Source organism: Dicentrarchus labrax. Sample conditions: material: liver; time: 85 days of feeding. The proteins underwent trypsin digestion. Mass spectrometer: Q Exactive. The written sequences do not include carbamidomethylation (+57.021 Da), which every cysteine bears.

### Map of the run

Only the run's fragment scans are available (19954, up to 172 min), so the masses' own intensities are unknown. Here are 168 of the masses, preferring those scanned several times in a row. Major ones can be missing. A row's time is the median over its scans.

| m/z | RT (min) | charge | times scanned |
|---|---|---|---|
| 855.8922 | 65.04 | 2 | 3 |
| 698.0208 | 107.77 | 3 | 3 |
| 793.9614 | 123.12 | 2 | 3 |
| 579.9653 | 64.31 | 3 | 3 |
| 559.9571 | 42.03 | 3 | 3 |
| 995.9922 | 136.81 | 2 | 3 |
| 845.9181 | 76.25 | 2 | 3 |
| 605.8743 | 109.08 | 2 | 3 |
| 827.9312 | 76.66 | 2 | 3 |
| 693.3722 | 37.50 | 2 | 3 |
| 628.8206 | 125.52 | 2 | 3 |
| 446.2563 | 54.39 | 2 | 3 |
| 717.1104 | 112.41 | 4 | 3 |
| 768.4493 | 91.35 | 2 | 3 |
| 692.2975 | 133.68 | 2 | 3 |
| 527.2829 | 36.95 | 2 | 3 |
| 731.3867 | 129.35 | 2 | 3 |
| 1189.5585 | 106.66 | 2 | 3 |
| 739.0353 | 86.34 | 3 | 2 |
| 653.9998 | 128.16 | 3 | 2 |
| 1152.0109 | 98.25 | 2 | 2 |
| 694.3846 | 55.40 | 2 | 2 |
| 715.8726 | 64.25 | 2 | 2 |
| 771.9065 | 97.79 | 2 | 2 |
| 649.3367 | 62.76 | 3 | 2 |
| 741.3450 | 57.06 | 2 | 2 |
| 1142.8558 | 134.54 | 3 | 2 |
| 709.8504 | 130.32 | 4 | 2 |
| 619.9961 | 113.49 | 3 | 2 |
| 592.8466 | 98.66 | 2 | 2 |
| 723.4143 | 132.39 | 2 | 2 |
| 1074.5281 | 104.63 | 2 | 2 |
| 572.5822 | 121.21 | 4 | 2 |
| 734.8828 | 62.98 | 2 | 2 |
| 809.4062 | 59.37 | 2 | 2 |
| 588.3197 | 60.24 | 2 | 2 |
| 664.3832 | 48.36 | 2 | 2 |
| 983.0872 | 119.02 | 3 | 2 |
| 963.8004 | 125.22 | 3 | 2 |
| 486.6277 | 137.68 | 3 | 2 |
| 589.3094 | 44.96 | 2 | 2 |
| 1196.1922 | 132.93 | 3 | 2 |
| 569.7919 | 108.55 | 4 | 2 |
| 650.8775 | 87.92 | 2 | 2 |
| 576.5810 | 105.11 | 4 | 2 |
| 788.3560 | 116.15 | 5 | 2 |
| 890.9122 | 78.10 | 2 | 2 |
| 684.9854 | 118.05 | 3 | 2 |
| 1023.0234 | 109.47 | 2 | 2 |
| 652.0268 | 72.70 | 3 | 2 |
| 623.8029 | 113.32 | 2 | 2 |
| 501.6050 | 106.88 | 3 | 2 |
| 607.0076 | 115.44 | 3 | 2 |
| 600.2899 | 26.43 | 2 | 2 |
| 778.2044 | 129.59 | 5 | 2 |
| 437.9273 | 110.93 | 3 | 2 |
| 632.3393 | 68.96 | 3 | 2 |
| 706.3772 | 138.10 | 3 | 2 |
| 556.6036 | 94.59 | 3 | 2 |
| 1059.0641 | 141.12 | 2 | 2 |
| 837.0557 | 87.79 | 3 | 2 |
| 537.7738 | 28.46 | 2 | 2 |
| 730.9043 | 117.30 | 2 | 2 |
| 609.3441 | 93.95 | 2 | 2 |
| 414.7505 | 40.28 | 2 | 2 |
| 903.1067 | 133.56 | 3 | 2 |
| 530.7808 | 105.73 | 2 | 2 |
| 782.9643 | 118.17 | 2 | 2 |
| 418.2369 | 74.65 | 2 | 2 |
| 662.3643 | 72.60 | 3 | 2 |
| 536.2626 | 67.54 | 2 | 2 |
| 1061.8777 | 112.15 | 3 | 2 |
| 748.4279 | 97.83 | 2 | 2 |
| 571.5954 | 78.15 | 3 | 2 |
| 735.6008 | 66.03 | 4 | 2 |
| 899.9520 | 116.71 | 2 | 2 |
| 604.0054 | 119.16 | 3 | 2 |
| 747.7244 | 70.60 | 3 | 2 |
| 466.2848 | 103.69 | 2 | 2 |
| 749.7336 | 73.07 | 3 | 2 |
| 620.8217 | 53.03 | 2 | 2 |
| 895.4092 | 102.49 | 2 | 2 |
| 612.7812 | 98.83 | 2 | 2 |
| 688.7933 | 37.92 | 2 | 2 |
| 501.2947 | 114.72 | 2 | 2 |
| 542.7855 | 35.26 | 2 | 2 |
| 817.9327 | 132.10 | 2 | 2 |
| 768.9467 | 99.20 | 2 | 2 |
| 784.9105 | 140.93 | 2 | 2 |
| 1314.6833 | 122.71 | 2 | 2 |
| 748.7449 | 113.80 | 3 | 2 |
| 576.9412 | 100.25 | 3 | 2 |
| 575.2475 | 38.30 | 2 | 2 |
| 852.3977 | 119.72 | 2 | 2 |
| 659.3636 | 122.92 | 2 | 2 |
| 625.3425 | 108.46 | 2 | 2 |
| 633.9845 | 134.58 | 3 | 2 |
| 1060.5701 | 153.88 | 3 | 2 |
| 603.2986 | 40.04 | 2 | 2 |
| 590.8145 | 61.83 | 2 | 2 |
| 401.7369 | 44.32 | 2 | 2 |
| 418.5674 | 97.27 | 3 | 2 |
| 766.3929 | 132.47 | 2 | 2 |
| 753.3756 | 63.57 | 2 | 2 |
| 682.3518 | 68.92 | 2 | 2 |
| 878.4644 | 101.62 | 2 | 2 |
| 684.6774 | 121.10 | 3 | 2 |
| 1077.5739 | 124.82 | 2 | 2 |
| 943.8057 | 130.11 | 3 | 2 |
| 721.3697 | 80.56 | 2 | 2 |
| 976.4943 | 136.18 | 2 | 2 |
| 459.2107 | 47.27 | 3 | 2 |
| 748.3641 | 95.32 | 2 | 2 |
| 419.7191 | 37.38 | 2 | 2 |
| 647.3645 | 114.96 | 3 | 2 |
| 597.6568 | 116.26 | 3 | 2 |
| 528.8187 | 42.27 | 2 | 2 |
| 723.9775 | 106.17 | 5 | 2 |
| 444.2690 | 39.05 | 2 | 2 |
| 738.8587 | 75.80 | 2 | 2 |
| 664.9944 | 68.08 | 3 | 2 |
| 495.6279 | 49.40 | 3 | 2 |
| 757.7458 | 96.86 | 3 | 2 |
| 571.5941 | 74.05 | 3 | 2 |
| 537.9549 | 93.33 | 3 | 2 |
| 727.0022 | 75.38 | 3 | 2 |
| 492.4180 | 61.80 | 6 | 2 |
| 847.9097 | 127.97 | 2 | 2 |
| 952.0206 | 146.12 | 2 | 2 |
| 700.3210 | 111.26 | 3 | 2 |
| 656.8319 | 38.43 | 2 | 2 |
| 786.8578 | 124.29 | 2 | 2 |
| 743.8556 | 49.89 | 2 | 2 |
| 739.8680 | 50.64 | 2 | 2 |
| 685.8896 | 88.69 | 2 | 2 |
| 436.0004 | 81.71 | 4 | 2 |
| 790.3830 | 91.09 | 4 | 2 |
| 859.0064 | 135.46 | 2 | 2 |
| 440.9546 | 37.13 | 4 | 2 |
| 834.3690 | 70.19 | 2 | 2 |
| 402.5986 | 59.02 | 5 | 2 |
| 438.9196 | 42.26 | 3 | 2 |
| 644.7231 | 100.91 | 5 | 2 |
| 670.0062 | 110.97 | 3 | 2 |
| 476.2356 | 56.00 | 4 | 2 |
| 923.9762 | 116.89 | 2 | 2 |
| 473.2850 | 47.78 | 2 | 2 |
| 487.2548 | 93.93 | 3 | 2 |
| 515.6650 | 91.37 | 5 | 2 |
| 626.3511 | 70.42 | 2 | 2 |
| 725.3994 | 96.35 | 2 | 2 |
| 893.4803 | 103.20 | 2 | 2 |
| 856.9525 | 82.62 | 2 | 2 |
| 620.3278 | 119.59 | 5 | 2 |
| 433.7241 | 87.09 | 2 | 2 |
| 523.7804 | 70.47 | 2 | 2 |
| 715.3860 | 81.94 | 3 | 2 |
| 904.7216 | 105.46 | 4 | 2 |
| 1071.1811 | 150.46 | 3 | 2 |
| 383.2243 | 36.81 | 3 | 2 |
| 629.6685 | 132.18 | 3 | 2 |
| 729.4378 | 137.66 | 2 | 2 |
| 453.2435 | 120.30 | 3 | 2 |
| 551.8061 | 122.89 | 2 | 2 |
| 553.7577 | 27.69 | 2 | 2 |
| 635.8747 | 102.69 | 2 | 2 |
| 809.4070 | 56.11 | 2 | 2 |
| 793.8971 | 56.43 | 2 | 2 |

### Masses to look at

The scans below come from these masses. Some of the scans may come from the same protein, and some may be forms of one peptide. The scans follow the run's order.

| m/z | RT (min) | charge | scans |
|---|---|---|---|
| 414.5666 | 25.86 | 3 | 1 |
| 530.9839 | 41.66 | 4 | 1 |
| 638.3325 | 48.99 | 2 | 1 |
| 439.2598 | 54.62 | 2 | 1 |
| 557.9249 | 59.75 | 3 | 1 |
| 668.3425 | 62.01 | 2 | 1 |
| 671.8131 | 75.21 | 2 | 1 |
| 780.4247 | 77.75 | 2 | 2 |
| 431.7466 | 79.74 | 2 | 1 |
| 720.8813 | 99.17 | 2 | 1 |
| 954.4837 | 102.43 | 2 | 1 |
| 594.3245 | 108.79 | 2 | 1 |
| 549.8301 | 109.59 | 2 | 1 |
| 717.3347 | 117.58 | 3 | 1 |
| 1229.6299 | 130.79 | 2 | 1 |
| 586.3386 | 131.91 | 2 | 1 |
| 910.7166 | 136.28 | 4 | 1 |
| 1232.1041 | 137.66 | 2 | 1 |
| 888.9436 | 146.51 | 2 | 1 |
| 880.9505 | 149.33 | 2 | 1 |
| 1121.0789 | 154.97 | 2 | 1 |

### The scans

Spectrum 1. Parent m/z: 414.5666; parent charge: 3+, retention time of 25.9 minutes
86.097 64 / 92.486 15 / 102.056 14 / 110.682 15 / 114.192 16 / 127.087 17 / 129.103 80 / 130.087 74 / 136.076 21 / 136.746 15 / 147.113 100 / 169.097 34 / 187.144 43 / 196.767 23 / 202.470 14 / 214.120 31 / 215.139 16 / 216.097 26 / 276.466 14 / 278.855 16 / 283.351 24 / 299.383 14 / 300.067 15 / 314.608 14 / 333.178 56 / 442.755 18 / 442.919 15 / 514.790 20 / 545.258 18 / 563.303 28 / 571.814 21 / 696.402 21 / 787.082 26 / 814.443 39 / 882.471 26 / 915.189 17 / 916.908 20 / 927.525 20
Fragment ions: no assignments
Top candidate: not identified

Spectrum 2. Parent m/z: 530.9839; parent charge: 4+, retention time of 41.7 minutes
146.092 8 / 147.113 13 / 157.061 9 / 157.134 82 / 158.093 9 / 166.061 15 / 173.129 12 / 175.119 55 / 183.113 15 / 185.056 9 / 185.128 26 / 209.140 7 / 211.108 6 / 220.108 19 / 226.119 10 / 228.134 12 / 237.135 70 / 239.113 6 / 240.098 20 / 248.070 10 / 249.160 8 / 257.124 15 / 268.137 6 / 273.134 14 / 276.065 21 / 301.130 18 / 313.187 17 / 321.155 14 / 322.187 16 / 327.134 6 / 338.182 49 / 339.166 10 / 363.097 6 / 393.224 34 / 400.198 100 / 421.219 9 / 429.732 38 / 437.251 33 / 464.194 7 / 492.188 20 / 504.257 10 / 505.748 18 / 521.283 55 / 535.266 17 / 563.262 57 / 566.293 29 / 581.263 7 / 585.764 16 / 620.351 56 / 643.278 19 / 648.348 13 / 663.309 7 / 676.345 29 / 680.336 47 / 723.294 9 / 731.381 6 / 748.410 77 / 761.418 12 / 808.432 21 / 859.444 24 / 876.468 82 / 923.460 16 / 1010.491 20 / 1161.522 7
Fragment ions: b3 at 400.198, b2 at 237.135, b4 at 563.262, y1 at 175.119, y2 at 338.182, y5 at 680.336, y3 at 437.251, y4 at 566.293, b5 at 676.345, y6 at 808.432, internal CD at 276.065, y8 at 1010.491, y10^2+ at 643.278, internal HY at 301.130, y8^2+ at 505.748, a4 at 535.266, y9^2+ at 585.764, y7 at 923.460, internal HY-CO at 273.134, y2-NH3 at 321.155, a5 at 648.348, internal CS at 248.070, y1-NH3 at 158.093, y11^2+ at 723.294, y5-NH3 at 663.309, a2 at 209.140, internal HYY at 464.194, internal DCS at 363.097, internal YY at 327.134
Top candidate: VHYYLCDCSDKNEVYR (confident, 99%)
From: Epidermal retinal dehydrogenase 2 (LOC127370060, A0A8P4K722)

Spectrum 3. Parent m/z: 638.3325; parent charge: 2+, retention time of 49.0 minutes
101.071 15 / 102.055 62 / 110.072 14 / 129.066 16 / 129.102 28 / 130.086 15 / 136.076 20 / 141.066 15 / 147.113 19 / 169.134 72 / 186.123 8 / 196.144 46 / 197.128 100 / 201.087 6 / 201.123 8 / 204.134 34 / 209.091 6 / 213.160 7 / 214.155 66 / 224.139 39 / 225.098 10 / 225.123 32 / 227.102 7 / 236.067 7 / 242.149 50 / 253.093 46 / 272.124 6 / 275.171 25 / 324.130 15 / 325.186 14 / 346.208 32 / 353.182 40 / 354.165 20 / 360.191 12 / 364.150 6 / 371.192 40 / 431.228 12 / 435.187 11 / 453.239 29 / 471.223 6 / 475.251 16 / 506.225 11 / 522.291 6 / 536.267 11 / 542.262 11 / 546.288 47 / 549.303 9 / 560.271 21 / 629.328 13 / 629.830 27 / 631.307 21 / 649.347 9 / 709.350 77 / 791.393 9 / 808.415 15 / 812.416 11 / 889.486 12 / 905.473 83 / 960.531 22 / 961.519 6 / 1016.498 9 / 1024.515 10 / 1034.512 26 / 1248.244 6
Fragment ions: internal PV at 197.128, y9 at 905.473, y7 at 709.350, internal PV-CO at 169.134, a2 at 214.155, imm. E at 102.055, b2 at 242.149, y6 at 546.288, b3-H2O at 353.182, b3 at 371.192, b2-H2O at 224.139, y2 at 204.134, b2-NH3 at 225.123, y4 at 346.208, y9^2+ at 453.239, y1-H2O at 129.102, y10 at 1034.512, y3 at 275.171, internal PVYAE at 560.271, internal PVYAEA at 631.307, imm. Y at 136.076, b3-NH3 at 354.165, y1 at 147.113, internal AG at 129.066, y5 at 475.251, y1-NH3 at 130.086, a1 at 101.071, y8 at 808.415, prec-H2O^2+ at 629.328, internal PVYA at 431.228, internal PVY at 360.191, internal YAEA at 435.187, y10-H2O at 1016.498, b5-H2O at 549.303, y8-NH3 at 791.393, y2-H2O at 186.123, internal EP at 227.102, internal AE at 201.087, internal YAE at 364.150, internal EP-H2O at 209.091, internal AEA at 272.124
Top candidate: QLEPVYAEAAGK (confident, 99%)
From: Protein disulfide-isomerase (pdia2, A0A8C4IP19)

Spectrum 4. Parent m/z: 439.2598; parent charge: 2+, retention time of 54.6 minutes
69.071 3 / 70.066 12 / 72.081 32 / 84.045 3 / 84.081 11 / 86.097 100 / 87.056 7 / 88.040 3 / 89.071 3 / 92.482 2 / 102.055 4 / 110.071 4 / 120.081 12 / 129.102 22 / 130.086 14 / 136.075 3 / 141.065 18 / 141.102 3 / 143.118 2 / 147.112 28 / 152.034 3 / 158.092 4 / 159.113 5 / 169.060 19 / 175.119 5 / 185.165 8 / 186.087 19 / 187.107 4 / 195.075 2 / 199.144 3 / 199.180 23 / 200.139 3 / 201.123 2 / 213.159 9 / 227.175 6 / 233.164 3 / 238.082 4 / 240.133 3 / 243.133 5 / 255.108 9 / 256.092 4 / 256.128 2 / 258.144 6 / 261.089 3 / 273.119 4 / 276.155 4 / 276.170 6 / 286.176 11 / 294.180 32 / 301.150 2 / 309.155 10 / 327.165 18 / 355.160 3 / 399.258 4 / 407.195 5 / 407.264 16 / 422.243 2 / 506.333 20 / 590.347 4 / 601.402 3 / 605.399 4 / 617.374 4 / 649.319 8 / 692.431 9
Fragment ions: imm. L/I at 86.097, imm. V at 72.081, y2 at 294.180, y1 at 147.112, y1-H2O at 129.102, y4 at 506.333, b2 at 186.087, b2-NH3 at 169.060, y3 at 407.264, y1-NH3 at 130.086, imm. F at 120.081, imm. K-NH3 at 84.081, internal SVV at 286.176, y6 at 692.431, internal VL at 213.159, b3-H2O at 255.108, internal VL-CO at 185.165, imm. N at 87.056, y2-H2O at 276.170, internal SV-CO at 159.113, internal SV at 187.107, b3 at 273.119, b3-NH3 at 256.092, y5 at 605.399, a2 at 158.092, internal SVVL at 399.258, internal VV at 199.144, b4-NH3 at 355.160, internal NSV at 301.150
Top candidate: ANSVVLFK (confident, 99%)
From: Protein disulfide-isomerase (pdia2, A0A8C4IP19)

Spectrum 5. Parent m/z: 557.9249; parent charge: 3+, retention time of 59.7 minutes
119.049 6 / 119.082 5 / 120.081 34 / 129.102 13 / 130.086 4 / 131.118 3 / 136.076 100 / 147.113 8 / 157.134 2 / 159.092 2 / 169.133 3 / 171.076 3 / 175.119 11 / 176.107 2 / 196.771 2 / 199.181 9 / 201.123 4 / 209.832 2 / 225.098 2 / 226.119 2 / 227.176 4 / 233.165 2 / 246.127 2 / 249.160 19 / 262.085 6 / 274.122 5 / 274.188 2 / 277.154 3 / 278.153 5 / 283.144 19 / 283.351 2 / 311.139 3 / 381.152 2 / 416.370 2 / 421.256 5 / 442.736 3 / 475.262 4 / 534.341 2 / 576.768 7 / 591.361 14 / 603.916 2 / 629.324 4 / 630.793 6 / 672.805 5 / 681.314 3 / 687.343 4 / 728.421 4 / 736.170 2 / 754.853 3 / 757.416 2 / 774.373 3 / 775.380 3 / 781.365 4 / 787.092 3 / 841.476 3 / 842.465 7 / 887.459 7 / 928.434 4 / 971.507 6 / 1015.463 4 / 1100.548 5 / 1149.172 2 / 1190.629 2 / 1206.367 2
Fragment ions: imm. Y at 136.076, imm. F at 120.081, a2 at 283.144, y5 at 591.361, y1 at 175.119, y7 at 842.465, internal TC at 262.085, y10^2+ at 630.793, y8 at 971.507, y3 at 421.256, y9 at 1100.548, y11-NH3^2+ at 672.805, y6 at 728.421, y12^2+ at 754.853, b2 at 311.139, y11^2+ at 681.314, y2 at 274.188, y4 at 534.341, internal ENH at 381.152
Top candidate: YFTCEENHGIFVR (confident, 99%)
From: Dynactin subunit 1 (LOC127379281, A0A8C4EDC8)

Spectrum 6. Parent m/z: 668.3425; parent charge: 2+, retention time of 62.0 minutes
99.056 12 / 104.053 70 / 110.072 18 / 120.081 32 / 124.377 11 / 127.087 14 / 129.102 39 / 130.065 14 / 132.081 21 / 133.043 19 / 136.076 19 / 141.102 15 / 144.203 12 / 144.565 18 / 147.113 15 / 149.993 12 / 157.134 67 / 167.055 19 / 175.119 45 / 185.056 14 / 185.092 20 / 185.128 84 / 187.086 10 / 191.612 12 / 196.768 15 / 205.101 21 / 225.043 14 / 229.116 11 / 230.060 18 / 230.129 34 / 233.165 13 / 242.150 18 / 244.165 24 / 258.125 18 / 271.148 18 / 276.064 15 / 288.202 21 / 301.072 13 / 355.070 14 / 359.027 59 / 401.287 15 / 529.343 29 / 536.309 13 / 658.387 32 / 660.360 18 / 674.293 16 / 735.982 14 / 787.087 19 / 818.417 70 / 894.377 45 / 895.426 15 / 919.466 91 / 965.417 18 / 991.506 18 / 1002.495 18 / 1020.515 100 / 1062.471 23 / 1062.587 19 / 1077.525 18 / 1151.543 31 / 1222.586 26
Fragment ions: y8 at 1020.515, y7 at 919.466, b2 at 185.128, imm. M at 104.053, y6 at 818.417, a2 at 157.134, y1 at 175.119, y5 at 658.387, y9 at 1151.543, y4 at 529.343, y10 at 1222.586, y2 at 288.202, imm. C(cam) at 133.043, internal QI at 242.150, y8-H2O at 1002.495, y3 at 401.287
Top candidate: IAMTTCEQIIR (confident, 99%)
From: CCR4-NOT transcription complex subunit 1 (A0A8C4HJV9)
Probably mixed in: CDPAGYYCGFK [z=2] - y1 at 147.113, b2 at 276.064, y5 at 674.293, y7 at 894.377, y8 at 965.417, y9 at 1062.471

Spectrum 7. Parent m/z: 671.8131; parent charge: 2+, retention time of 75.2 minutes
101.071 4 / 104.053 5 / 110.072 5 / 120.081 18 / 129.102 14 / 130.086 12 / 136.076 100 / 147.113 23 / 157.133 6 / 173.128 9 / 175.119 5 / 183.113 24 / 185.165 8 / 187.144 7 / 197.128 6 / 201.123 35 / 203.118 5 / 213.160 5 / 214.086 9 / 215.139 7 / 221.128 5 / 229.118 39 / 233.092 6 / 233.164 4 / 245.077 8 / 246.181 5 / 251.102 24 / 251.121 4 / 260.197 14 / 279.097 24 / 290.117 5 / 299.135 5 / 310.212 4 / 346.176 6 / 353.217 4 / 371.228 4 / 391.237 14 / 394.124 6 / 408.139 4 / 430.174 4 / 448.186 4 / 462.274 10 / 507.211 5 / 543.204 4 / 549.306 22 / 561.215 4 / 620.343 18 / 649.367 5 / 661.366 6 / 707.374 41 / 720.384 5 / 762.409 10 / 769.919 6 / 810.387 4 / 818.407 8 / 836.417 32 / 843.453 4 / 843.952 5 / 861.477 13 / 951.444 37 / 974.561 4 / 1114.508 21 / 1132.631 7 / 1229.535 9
Fragment ions: imm. Y at 136.076, y7 at 707.374, b2 at 229.118, y9 at 951.444, a2 at 201.123, y8 at 836.417, internal DY-CO at 251.102, internal DY at 279.097, y1 at 147.113, y5 at 549.306, y10 at 1114.508, y6 at 620.343, y3 at 391.237, y2 at 260.197, y1-H2O at 129.102, y1-NH3 at 130.086, y4 at 462.274, y11 at 1229.535, internal DE at 245.077, y8-H2O at 818.407, internal DYD at 394.124, b4 at 507.211, imm. M at 104.053, internal SAM at 290.117, internal YDE at 408.139
Top candidate: LDYDESASAMLK (confident, 99%)
From: ST13 Hsp70 interacting protein (st13, A0A8C4EGS5)

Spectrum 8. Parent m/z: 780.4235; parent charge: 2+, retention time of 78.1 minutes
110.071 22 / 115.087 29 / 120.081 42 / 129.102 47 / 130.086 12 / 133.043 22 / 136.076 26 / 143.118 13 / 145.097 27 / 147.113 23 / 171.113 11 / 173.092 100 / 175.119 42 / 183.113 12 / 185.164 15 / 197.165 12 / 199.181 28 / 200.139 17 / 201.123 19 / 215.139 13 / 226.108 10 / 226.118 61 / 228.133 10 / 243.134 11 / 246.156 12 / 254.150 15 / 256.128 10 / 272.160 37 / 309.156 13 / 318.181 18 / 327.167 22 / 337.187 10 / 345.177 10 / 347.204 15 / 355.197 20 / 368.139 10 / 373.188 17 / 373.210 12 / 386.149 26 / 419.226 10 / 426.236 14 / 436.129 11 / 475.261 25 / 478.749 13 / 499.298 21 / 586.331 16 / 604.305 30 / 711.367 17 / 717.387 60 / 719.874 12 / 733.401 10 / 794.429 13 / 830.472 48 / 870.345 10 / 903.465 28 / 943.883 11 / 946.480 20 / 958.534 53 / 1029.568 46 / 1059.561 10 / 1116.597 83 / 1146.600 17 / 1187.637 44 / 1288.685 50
Fragment ions: b2 at 173.092, y10 at 1116.597, y6 at 717.387, y8 at 958.534, y12 at 1288.685, y7 at 830.472, y9 at 1029.568, y11 at 1187.637, y1 at 175.119, b3 at 272.160, y5 at 604.305, a2 at 145.097, y4 at 475.261, b4-H2O at 355.197, internal VT at 201.123, y3 at 347.204, b3-H2O at 254.150, b5-H2O at 426.236, internal AV-CO at 143.118, internal LE-CO at 215.139, internal VT-H2O at 183.113, b4 at 373.210, y2 at 246.156, internal AV at 171.113, internal LE at 243.134
Top candidate: TAVTASAQLLEQTAR (confident, 99%)
From: Dynactin subunit 1 (LOC127379281, A0A8C4EDC8)

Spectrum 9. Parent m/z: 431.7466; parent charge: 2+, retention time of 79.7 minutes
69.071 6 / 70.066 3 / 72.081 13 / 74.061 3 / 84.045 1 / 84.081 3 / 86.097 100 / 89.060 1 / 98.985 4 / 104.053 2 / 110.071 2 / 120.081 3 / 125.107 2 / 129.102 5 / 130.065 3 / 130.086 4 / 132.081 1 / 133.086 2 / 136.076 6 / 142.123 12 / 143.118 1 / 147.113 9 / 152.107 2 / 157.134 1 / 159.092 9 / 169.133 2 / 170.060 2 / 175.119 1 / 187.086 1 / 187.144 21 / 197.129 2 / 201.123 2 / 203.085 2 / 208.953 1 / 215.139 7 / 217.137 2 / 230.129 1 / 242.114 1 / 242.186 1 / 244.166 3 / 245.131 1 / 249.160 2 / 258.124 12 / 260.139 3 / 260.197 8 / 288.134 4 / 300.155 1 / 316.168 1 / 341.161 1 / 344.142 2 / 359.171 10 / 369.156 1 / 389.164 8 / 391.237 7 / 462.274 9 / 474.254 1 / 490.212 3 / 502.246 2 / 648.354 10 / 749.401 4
Fragment ions: imm. L/I at 86.097, a2 at 187.144, internal WA at 258.124, internal TWA at 359.171, y5 at 648.354, y4 at 462.274, y1 at 147.113, imm. W at 159.092, internal WAM at 389.164, y2 at 260.197, b2 at 215.139, y3 at 391.237, y1-H2O at 129.102, y6 at 749.401, y1-NH3 at 130.086, internal TW at 288.134, imm. T at 74.061, internal TWAM at 490.212, imm. K-NH3 at 84.081, internal TW-CO at 260.139, internal AM at 203.085, imm. M at 104.053, internal MI-CO at 217.137, internal WAMI at 502.246, b2-H2O at 197.129, internal MI at 245.131, y5-NH3^2+ at 316.168, y2-H2O at 242.186, internal WA-CO at 230.129, internal TWA-H2O at 341.161
Top candidate: ITWAMIK (confident, 99%)
From: H(+)-transporting two-sector ATPase (ATP6V1A, E6ZIT2)

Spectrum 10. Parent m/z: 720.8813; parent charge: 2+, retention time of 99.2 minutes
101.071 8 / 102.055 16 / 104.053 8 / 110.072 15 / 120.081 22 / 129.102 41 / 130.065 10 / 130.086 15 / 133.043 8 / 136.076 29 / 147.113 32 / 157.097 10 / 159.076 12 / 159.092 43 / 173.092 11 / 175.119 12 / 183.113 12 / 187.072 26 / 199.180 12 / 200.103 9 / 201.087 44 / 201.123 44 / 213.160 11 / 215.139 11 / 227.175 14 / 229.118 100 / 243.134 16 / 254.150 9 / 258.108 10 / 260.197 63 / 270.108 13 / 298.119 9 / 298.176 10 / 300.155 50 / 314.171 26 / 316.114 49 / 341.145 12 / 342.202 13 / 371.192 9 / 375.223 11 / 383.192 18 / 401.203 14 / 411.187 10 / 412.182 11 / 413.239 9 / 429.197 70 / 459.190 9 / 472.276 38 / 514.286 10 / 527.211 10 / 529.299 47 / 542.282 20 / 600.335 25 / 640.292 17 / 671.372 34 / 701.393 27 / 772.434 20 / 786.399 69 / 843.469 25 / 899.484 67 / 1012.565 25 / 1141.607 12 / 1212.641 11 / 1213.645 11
Fragment ions: no assignments
Top candidate: no confident match

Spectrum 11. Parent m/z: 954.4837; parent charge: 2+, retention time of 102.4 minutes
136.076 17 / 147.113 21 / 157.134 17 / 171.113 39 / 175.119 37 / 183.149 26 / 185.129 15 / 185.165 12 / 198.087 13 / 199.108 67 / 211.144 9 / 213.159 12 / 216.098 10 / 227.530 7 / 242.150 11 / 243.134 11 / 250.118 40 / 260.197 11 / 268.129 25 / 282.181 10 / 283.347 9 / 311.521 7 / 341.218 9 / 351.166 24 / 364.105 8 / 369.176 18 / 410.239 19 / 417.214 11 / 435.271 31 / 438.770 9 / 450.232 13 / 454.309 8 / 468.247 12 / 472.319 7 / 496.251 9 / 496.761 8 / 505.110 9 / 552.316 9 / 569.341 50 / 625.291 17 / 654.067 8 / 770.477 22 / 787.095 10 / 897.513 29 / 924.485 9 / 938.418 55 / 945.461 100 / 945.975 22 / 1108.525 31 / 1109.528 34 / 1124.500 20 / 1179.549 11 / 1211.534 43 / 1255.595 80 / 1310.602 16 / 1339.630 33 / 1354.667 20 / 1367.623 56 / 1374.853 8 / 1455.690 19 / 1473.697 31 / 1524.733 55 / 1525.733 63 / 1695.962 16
Fragment ions: y12 at 1367.623, y8 at 938.418, y10 at 1211.534, y1 at 175.119, y9 at 1124.500, b4-H2O at 410.239, imm. Y at 136.076, y5 at 625.291, y11 at 1310.602, b2 at 213.159, a2 at 185.165, y4 at 496.251, b3 at 341.218
Top candidate: VIQSIGVSWPTDEAYSR (fairly confident, 90%)
From: Acyl-CoA dehydrogenase family member 11 (A0A8C4HCT3)

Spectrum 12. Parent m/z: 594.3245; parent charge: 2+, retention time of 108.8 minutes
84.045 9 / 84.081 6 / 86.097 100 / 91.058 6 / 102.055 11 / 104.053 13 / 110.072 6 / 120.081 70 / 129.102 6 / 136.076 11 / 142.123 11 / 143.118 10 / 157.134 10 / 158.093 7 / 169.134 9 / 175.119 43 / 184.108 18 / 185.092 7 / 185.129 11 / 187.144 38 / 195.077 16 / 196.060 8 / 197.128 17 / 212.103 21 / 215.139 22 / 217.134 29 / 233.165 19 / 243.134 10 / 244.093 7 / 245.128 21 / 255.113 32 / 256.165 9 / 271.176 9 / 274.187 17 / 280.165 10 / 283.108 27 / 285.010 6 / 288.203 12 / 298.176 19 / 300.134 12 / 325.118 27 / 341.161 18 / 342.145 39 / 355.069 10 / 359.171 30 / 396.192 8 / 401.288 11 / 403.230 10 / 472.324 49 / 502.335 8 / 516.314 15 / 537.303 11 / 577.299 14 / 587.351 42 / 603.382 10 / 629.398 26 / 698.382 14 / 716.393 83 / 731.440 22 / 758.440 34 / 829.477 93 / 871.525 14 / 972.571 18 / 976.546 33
Fragment ions: imm. L/I at 86.097, y7 at 829.477, y6 at 716.393, imm. F at 120.081, y4 at 472.324, y1 at 175.119, y5 at 587.351, b3-NH3 at 342.145, y8 at 976.546, b3 at 359.171, internal PF-CO at 217.134, internal LE-CO at 215.139, internal PF at 245.128, b2 at 212.103, a2 at 184.108, b3-H2O at 341.161, b2-NH3 at 195.077, y6-H2O at 698.382, y2 at 288.203, y3 at 401.288, internal AL at 185.129, y9^2+ at 537.303, imm. E at 102.055, internal AL-CO at 157.134, internal LE at 243.134, imm. E-H2O at 84.045, y2-NH3 at 271.176, y1-NH3 at 158.093
Top candidate: NPFLEDALLR (confident, 99%)
From: Acyl-CoA dehydrogenase family member 11 (A0A8C4HCT3)

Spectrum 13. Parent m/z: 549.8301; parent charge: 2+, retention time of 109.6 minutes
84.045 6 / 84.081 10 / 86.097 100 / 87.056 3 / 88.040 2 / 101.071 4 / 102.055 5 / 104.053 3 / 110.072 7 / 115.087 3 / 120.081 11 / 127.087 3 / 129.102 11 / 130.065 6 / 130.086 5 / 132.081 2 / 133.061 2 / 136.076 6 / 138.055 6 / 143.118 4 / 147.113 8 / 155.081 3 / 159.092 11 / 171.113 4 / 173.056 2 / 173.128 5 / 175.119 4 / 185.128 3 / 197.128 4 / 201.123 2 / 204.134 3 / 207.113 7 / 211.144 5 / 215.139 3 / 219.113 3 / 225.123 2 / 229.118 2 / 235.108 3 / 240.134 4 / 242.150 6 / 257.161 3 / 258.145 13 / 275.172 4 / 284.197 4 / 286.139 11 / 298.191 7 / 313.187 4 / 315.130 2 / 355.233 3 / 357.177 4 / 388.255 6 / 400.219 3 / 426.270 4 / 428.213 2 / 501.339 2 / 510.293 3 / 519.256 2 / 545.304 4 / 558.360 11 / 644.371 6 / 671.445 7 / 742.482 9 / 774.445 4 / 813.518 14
Fragment ions: imm. L/I at 86.097, y8 at 813.518, a3 at 258.145, y1-H2O at 129.102, b3 at 286.139, y5 at 558.360, imm. K-NH3 at 84.081, y7 at 742.482, y1 at 147.113, y6 at 671.445, imm. Q-NH3 at 84.045, y3 at 388.255, internal LQ at 242.150, y1-NH3 at 130.086, y2 at 275.172, imm. Q at 101.071, internal GI-CO at 143.118, b4 at 357.177, internal LGL at 284.197, internal GIAA at 313.187, internal GI at 171.113, y2-H2O at 257.161, internal LLQ at 355.233, internal IA at 185.128, a5 at 400.219, b5 at 428.213, b2 at 173.056, a1 at 88.040, y4 at 501.339
Top candidate: DGIAALGLLQK (confident, 99%)
From: CCR4-NOT transcription complex subunit 1 (A0A8C4HJV9)

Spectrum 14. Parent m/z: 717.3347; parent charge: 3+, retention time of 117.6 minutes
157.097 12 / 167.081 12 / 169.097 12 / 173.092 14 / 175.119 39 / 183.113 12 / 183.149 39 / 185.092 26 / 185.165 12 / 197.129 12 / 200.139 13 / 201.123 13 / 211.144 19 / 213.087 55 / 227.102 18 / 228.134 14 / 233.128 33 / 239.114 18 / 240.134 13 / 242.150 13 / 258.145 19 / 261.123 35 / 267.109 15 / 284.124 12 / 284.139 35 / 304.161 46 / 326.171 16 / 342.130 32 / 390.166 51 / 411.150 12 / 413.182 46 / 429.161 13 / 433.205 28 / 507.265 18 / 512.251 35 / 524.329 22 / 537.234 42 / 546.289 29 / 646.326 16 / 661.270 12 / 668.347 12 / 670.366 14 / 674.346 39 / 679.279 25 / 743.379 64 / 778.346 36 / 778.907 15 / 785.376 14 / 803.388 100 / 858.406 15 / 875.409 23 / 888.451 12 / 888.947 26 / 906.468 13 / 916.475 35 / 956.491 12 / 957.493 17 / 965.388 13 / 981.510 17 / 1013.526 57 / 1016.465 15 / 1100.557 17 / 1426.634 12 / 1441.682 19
Fragment ions: y6 at 803.388, y8 at 1013.526, internal PYE at 390.166, y2 at 304.161, internal PYEF at 537.234, y1 at 175.119, y5 at 674.346, y7 at 916.475, internal PED at 342.130, y4 at 546.289, b4 at 433.205, y12 at 1441.682, y8^2+ at 507.265, y9 at 1100.557, y17-NH3^2+ at 1016.465, b2 at 173.092, y6-H2O at 785.376, internal PEDS at 429.161, a3 at 242.150
Top candidate: TAPYEFPEDSPIEQLEER (confident, 99%)
From: AMP deaminase (ampd2a, A0A8C4I0F2)

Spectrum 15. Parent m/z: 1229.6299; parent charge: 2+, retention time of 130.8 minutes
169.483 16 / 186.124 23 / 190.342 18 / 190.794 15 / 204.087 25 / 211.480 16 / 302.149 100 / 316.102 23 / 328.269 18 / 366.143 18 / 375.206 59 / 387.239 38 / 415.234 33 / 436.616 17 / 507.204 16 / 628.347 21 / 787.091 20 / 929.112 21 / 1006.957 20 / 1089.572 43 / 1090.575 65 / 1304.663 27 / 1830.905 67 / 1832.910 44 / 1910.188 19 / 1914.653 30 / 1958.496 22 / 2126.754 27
Fragment ions: internal PGF at 302.149, y17 at 1830.905, y3 at 375.206, y10 at 1089.572, internal PGFL at 415.234, y12 at 1304.663, a2 at 186.124, b6 at 628.347
Top candidate: NVPGFLPSNDLSQPTGFLAQPMK (tentative, 60%)
From: CCR4-NOT transcription complex subunit 1 (A0A8C4HJV9), if the peptide is right

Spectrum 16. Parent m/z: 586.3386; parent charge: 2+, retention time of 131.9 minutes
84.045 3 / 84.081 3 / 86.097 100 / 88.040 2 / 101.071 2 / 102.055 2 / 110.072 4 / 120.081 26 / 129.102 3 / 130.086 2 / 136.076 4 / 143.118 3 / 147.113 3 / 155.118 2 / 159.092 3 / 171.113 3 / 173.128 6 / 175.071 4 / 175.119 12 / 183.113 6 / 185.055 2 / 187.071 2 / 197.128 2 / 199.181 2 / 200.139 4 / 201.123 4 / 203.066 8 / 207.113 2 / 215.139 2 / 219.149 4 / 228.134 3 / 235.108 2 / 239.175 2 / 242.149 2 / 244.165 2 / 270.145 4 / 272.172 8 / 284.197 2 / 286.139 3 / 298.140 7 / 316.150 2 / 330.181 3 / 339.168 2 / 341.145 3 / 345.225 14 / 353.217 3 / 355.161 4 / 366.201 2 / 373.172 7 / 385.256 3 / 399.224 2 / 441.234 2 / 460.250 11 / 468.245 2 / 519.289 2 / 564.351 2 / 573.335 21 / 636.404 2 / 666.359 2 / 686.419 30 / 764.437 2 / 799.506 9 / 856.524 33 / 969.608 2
Fragment ions: imm. L/I at 86.097, y8 at 856.524, y6 at 686.419, y5 at 573.335, y3 at 345.225, y1 at 175.119, y4 at 460.250, y7 at 799.506, b2 at 203.066, b3-H2O at 298.140, b4 at 373.172, internal SI-CO at 173.128, internal SI-H2O at 183.113, internal SI at 201.123, b4-H2O at 355.161, a2 at 175.071, internal IG at 171.113, internal IG-CO at 143.118, internal DAV at 286.139, internal DA at 187.071, b5-H2O at 468.245, b3 at 316.150, internal LDAV at 399.224, b2-H2O at 185.055, y9 at 969.608, a1 at 88.040, internal IGL at 284.197
Top candidate: DSIGLLLDAVR (confident, 99%)
From: Nuclear protein localization protein 4 homolog (nploc4, A0A8P4G364)

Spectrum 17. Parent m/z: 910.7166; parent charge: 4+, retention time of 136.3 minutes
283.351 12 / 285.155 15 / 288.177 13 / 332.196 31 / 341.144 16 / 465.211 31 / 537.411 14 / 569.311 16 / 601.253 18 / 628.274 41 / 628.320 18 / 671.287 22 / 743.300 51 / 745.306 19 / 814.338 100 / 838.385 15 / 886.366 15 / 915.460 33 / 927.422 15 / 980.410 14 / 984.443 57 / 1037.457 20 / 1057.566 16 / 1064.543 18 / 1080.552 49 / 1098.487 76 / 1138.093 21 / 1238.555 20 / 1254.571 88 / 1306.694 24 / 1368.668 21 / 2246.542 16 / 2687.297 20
Fragment ions: y7 at 814.338, y12 at 1254.571, y10 at 1098.487, y9 at 984.443, y6 at 743.300, b22^2+ at 1080.552, y5 at 628.274, b3 at 332.196, y4 at 465.211, y8 at 927.422, internal NGL at 285.155
Top candidate: AFLPAMIANNHGHLVSIASSAGLIGVNGLADYCASK (fairly confident, 90%)
From: Epidermal retinal dehydrogenase 2 (LOC127370060, A0A8P4K722)

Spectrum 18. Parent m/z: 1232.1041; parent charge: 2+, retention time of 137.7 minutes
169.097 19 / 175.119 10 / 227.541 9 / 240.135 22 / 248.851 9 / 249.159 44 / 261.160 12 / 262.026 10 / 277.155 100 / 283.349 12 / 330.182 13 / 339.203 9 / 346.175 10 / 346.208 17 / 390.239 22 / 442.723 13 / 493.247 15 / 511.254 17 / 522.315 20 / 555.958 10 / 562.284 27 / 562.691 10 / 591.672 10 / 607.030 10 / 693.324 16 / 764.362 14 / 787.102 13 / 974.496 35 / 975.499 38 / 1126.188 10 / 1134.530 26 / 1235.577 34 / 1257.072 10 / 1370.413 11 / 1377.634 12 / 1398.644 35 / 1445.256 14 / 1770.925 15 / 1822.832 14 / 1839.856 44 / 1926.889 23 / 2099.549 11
Fragment ions: b2 at 277.155, y18 at 1839.856, a2 at 249.159, y10 iso1 at 975.499, y10 at 974.496, y13 at 1398.644, y12 at 1235.577, y6 at 562.284, y11 at 1134.530, y19 at 1926.889, b3 at 390.239, y4 at 346.208, internal YIFS at 511.254, y7 at 693.324, y8 at 764.362, y18-NH3 at 1822.832, internal IF at 261.160
Top candidate: LYIFSPSSGLYTCPLAMTDGAAK (confident, 99%)
From: Acyl-CoA dehydrogenase family member 11 (A0A8C4HCT3)

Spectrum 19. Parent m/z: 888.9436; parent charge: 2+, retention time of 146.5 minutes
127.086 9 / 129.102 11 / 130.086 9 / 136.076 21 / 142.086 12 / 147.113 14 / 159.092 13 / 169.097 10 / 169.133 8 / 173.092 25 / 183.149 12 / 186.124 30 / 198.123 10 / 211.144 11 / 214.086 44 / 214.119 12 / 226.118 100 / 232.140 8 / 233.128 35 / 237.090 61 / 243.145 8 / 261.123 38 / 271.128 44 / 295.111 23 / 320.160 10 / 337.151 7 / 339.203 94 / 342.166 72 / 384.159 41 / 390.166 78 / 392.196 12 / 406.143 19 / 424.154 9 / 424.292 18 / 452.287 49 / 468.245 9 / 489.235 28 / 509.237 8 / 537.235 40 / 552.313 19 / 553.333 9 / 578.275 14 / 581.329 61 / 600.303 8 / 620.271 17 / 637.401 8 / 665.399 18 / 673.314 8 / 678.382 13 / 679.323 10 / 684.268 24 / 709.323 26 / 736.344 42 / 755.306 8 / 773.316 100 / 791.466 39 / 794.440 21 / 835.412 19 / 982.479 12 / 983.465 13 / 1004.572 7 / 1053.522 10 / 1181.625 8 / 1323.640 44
Fragment ions: y6 at 773.316, internal PQL at 339.203, internal PYE at 390.166, y2 at 237.090, internal PQLLE at 581.329, internal PQLL at 452.287, y3 at 384.159, internal PYEF at 537.235, a2 at 186.124, y6-CH4SO at 709.323, y2-CH4SO at 173.092, internal PYEFM[+15.9949] at 684.268, imm. Y at 136.076, b7 at 794.440, internal EFM[+15.9949]-H2O at 406.143, b5 at 552.313, b6 at 665.399, internal PQLLEP at 678.382, b2 at 214.119, y3-CH4SO at 320.160, internal EFM[+15.9949] at 424.154, y6-H2O at 755.306, internal PIPYE at 600.303, a6 at 637.401, b9 at 1004.572
Top candidate: NVPQLLEPIPYEFM[+15.9949]A (confident, 99%)
From: Large ribosomal subunit protein eL21 (rpl21, A0A8C4DNT6)

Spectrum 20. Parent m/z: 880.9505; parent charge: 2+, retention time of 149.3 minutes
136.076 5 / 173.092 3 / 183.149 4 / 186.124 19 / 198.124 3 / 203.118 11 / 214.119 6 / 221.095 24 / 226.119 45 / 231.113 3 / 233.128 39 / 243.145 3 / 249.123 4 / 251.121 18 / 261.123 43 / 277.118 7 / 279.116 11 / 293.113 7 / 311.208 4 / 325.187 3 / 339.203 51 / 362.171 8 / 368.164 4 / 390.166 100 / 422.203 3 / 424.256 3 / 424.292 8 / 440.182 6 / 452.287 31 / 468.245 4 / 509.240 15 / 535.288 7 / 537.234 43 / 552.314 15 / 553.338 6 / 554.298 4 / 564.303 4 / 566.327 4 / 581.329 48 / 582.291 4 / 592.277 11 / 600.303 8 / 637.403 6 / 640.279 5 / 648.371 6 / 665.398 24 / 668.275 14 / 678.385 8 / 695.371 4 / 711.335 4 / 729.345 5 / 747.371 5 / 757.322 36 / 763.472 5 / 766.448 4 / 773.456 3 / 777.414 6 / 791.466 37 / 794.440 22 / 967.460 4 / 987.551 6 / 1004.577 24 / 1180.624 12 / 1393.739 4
Against scan 19, the neutral mass is about 15.99 Da lighter. Recurring here: that scan's b2, b5, b6, b7 and b9. Moved by the same mass: scan 19's y3 to 368.164, y6 to 757.322.
Fragment ions: internal PYE at 390.166, internal PQL at 339.203, internal PQLLE at 581.329, internal PYEF at 537.234, y6 at 757.322, internal PQLL at 452.287, y2 at 221.095, b6 at 665.398, b9 at 1004.577, b7 at 794.440, a2 at 186.124, b5 at 552.314, internal PYEFM at 668.275, internal PQLLEP at 678.385, internal PIPYE at 600.303, b5-NH3 at 535.288, b2 at 214.119, b6-NH3 at 648.371, b9-NH3 at 987.551, a6 at 637.403, b7-NH3 at 777.414, internal YEF at 440.182, imm. Y at 136.076, internal PIPYEF at 747.371, y3 at 368.164, b12 at 1393.739, y8 at 967.460, a7 at 766.448, b4-NH3 at 422.203, internal VPQ at 325.187
Top candidate: NVPQLLEPIPYEFMA (confident, 99%)
From: Large ribosomal subunit protein eL21 (rpl21, A0A8C4DNT6)

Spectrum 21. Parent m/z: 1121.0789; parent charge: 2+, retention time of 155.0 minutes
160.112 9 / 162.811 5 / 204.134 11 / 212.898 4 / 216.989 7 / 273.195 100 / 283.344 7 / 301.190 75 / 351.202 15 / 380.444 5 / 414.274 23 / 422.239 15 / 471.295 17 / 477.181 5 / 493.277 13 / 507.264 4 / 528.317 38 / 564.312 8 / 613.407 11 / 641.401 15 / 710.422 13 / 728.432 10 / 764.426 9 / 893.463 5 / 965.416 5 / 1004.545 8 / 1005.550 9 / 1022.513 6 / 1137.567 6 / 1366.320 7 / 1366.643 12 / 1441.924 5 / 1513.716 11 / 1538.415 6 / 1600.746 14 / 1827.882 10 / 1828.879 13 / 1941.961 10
Fragment ions: y3 at 301.190, y4 at 414.274, b16 iso1 at 1828.879, b16 at 1827.882
Top candidate: MPAPHCPRPDALPHHLLGPK (tentative, 55%)
From: Rho GTPase activating protein 32a (A0A8C4NR47), if the peptide is right

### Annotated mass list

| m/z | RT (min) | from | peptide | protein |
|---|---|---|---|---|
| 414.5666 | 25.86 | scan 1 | not assigned | - |
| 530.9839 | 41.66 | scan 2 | VHYYLCDCSDKNEVYR | Epidermal retinal dehydrogenase 2 (A0A8P4K722) |
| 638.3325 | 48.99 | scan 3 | QLEPVYAEAAGK | pdia2 |
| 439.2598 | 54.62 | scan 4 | ANSVVLFK | pdia2 |
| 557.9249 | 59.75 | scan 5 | YFTCEENHGIFVR | Dynactin subunit 1 (A0A8C4EDC8) |
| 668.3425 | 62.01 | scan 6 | IAMTTCEQIIR | CCR4-NOT transcription complex subunit 1 (A0A8C4HJV9) |
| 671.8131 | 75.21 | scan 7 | LDYDESASAMLK | st13 |
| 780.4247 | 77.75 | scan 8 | TAVTASAQLLEQTAR | Dynactin subunit 1 (A0A8C4EDC8) |
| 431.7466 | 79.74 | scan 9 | ITWAMIK | ATP6V1A |
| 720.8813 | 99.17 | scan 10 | not assigned | - |
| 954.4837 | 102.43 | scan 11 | VIQSIGVSWPTDEAYSR | Acyl-CoA dehydrogenase family member 11 (A0A8C4HCT3) |
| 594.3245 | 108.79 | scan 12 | NPFLEDALLR | Acyl-CoA dehydrogenase family member 11 (A0A8C4HCT3) |
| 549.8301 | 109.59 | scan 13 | DGIAALGLLQK | CCR4-NOT transcription complex subunit 1 (A0A8C4HJV9) |
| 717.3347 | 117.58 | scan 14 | TAPYEFPEDSPIEQLEER | ampd2a |
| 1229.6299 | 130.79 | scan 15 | NVPGFLPSNDLSQPTGFLAQPMK (uncertain) | CCR4-NOT transcription complex subunit 1 (A0A8C4HJV9), if the peptide is right |
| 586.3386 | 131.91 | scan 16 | DSIGLLLDAVR | nploc4 |
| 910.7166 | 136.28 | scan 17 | AFLPAMIANNHGHLVSIASSAGLIGVNGLADYCASK | Epidermal retinal dehydrogenase 2 (A0A8P4K722) |
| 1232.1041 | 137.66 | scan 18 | LYIFSPSSGLYTCPLAMTDGAAK | Acyl-CoA dehydrogenase family member 11 (A0A8C4HCT3) |
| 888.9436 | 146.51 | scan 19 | NVPQLLEPIPYEFM[+15.9949]A | rpl21 |
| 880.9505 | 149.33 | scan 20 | NVPQLLEPIPYEFMA | rpl21 |
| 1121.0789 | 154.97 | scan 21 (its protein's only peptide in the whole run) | MPAPHCPRPDALPHHLLGPK (uncertain) | Rho GTPase activating protein 32a (A0A8C4NR47), if the peptide is right (rests on one peptide) |

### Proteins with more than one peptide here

- Scans 2 and 17: 2 peptides of Epidermal retinal dehydrogenase 2 (LOC127370060, A0A8P4K722). These scans cover residues 88-103 and 155-190 of its 306 residues.
- Scans 3 and 4: 2 peptides of Protein disulfide-isomerase (pdia2, A0A8C4IP19). These scans cover residues 106-117 and 248-255 of its 606 residues.
- Scans 5 and 8: 2 peptides of Dynactin subunit 1 (LOC127379281, A0A8C4EDC8). These scans cover residues 64-76 and 1145-1159 of its 1246 residues.
- Scans 6 and 13: 2 peptides of CCR4-NOT transcription complex subunit 1 (A0A8C4HJV9). These scans cover residues 1429-1439 and 1669-1679 of its 2391 residues. Scan 15 may belong here too.
- Scans 11, 12 and 18: 3 peptides of Acyl-CoA dehydrogenase family member 11 (A0A8C4HCT3). These scans cover residues 67-76 and 169-208 of its 625 residues.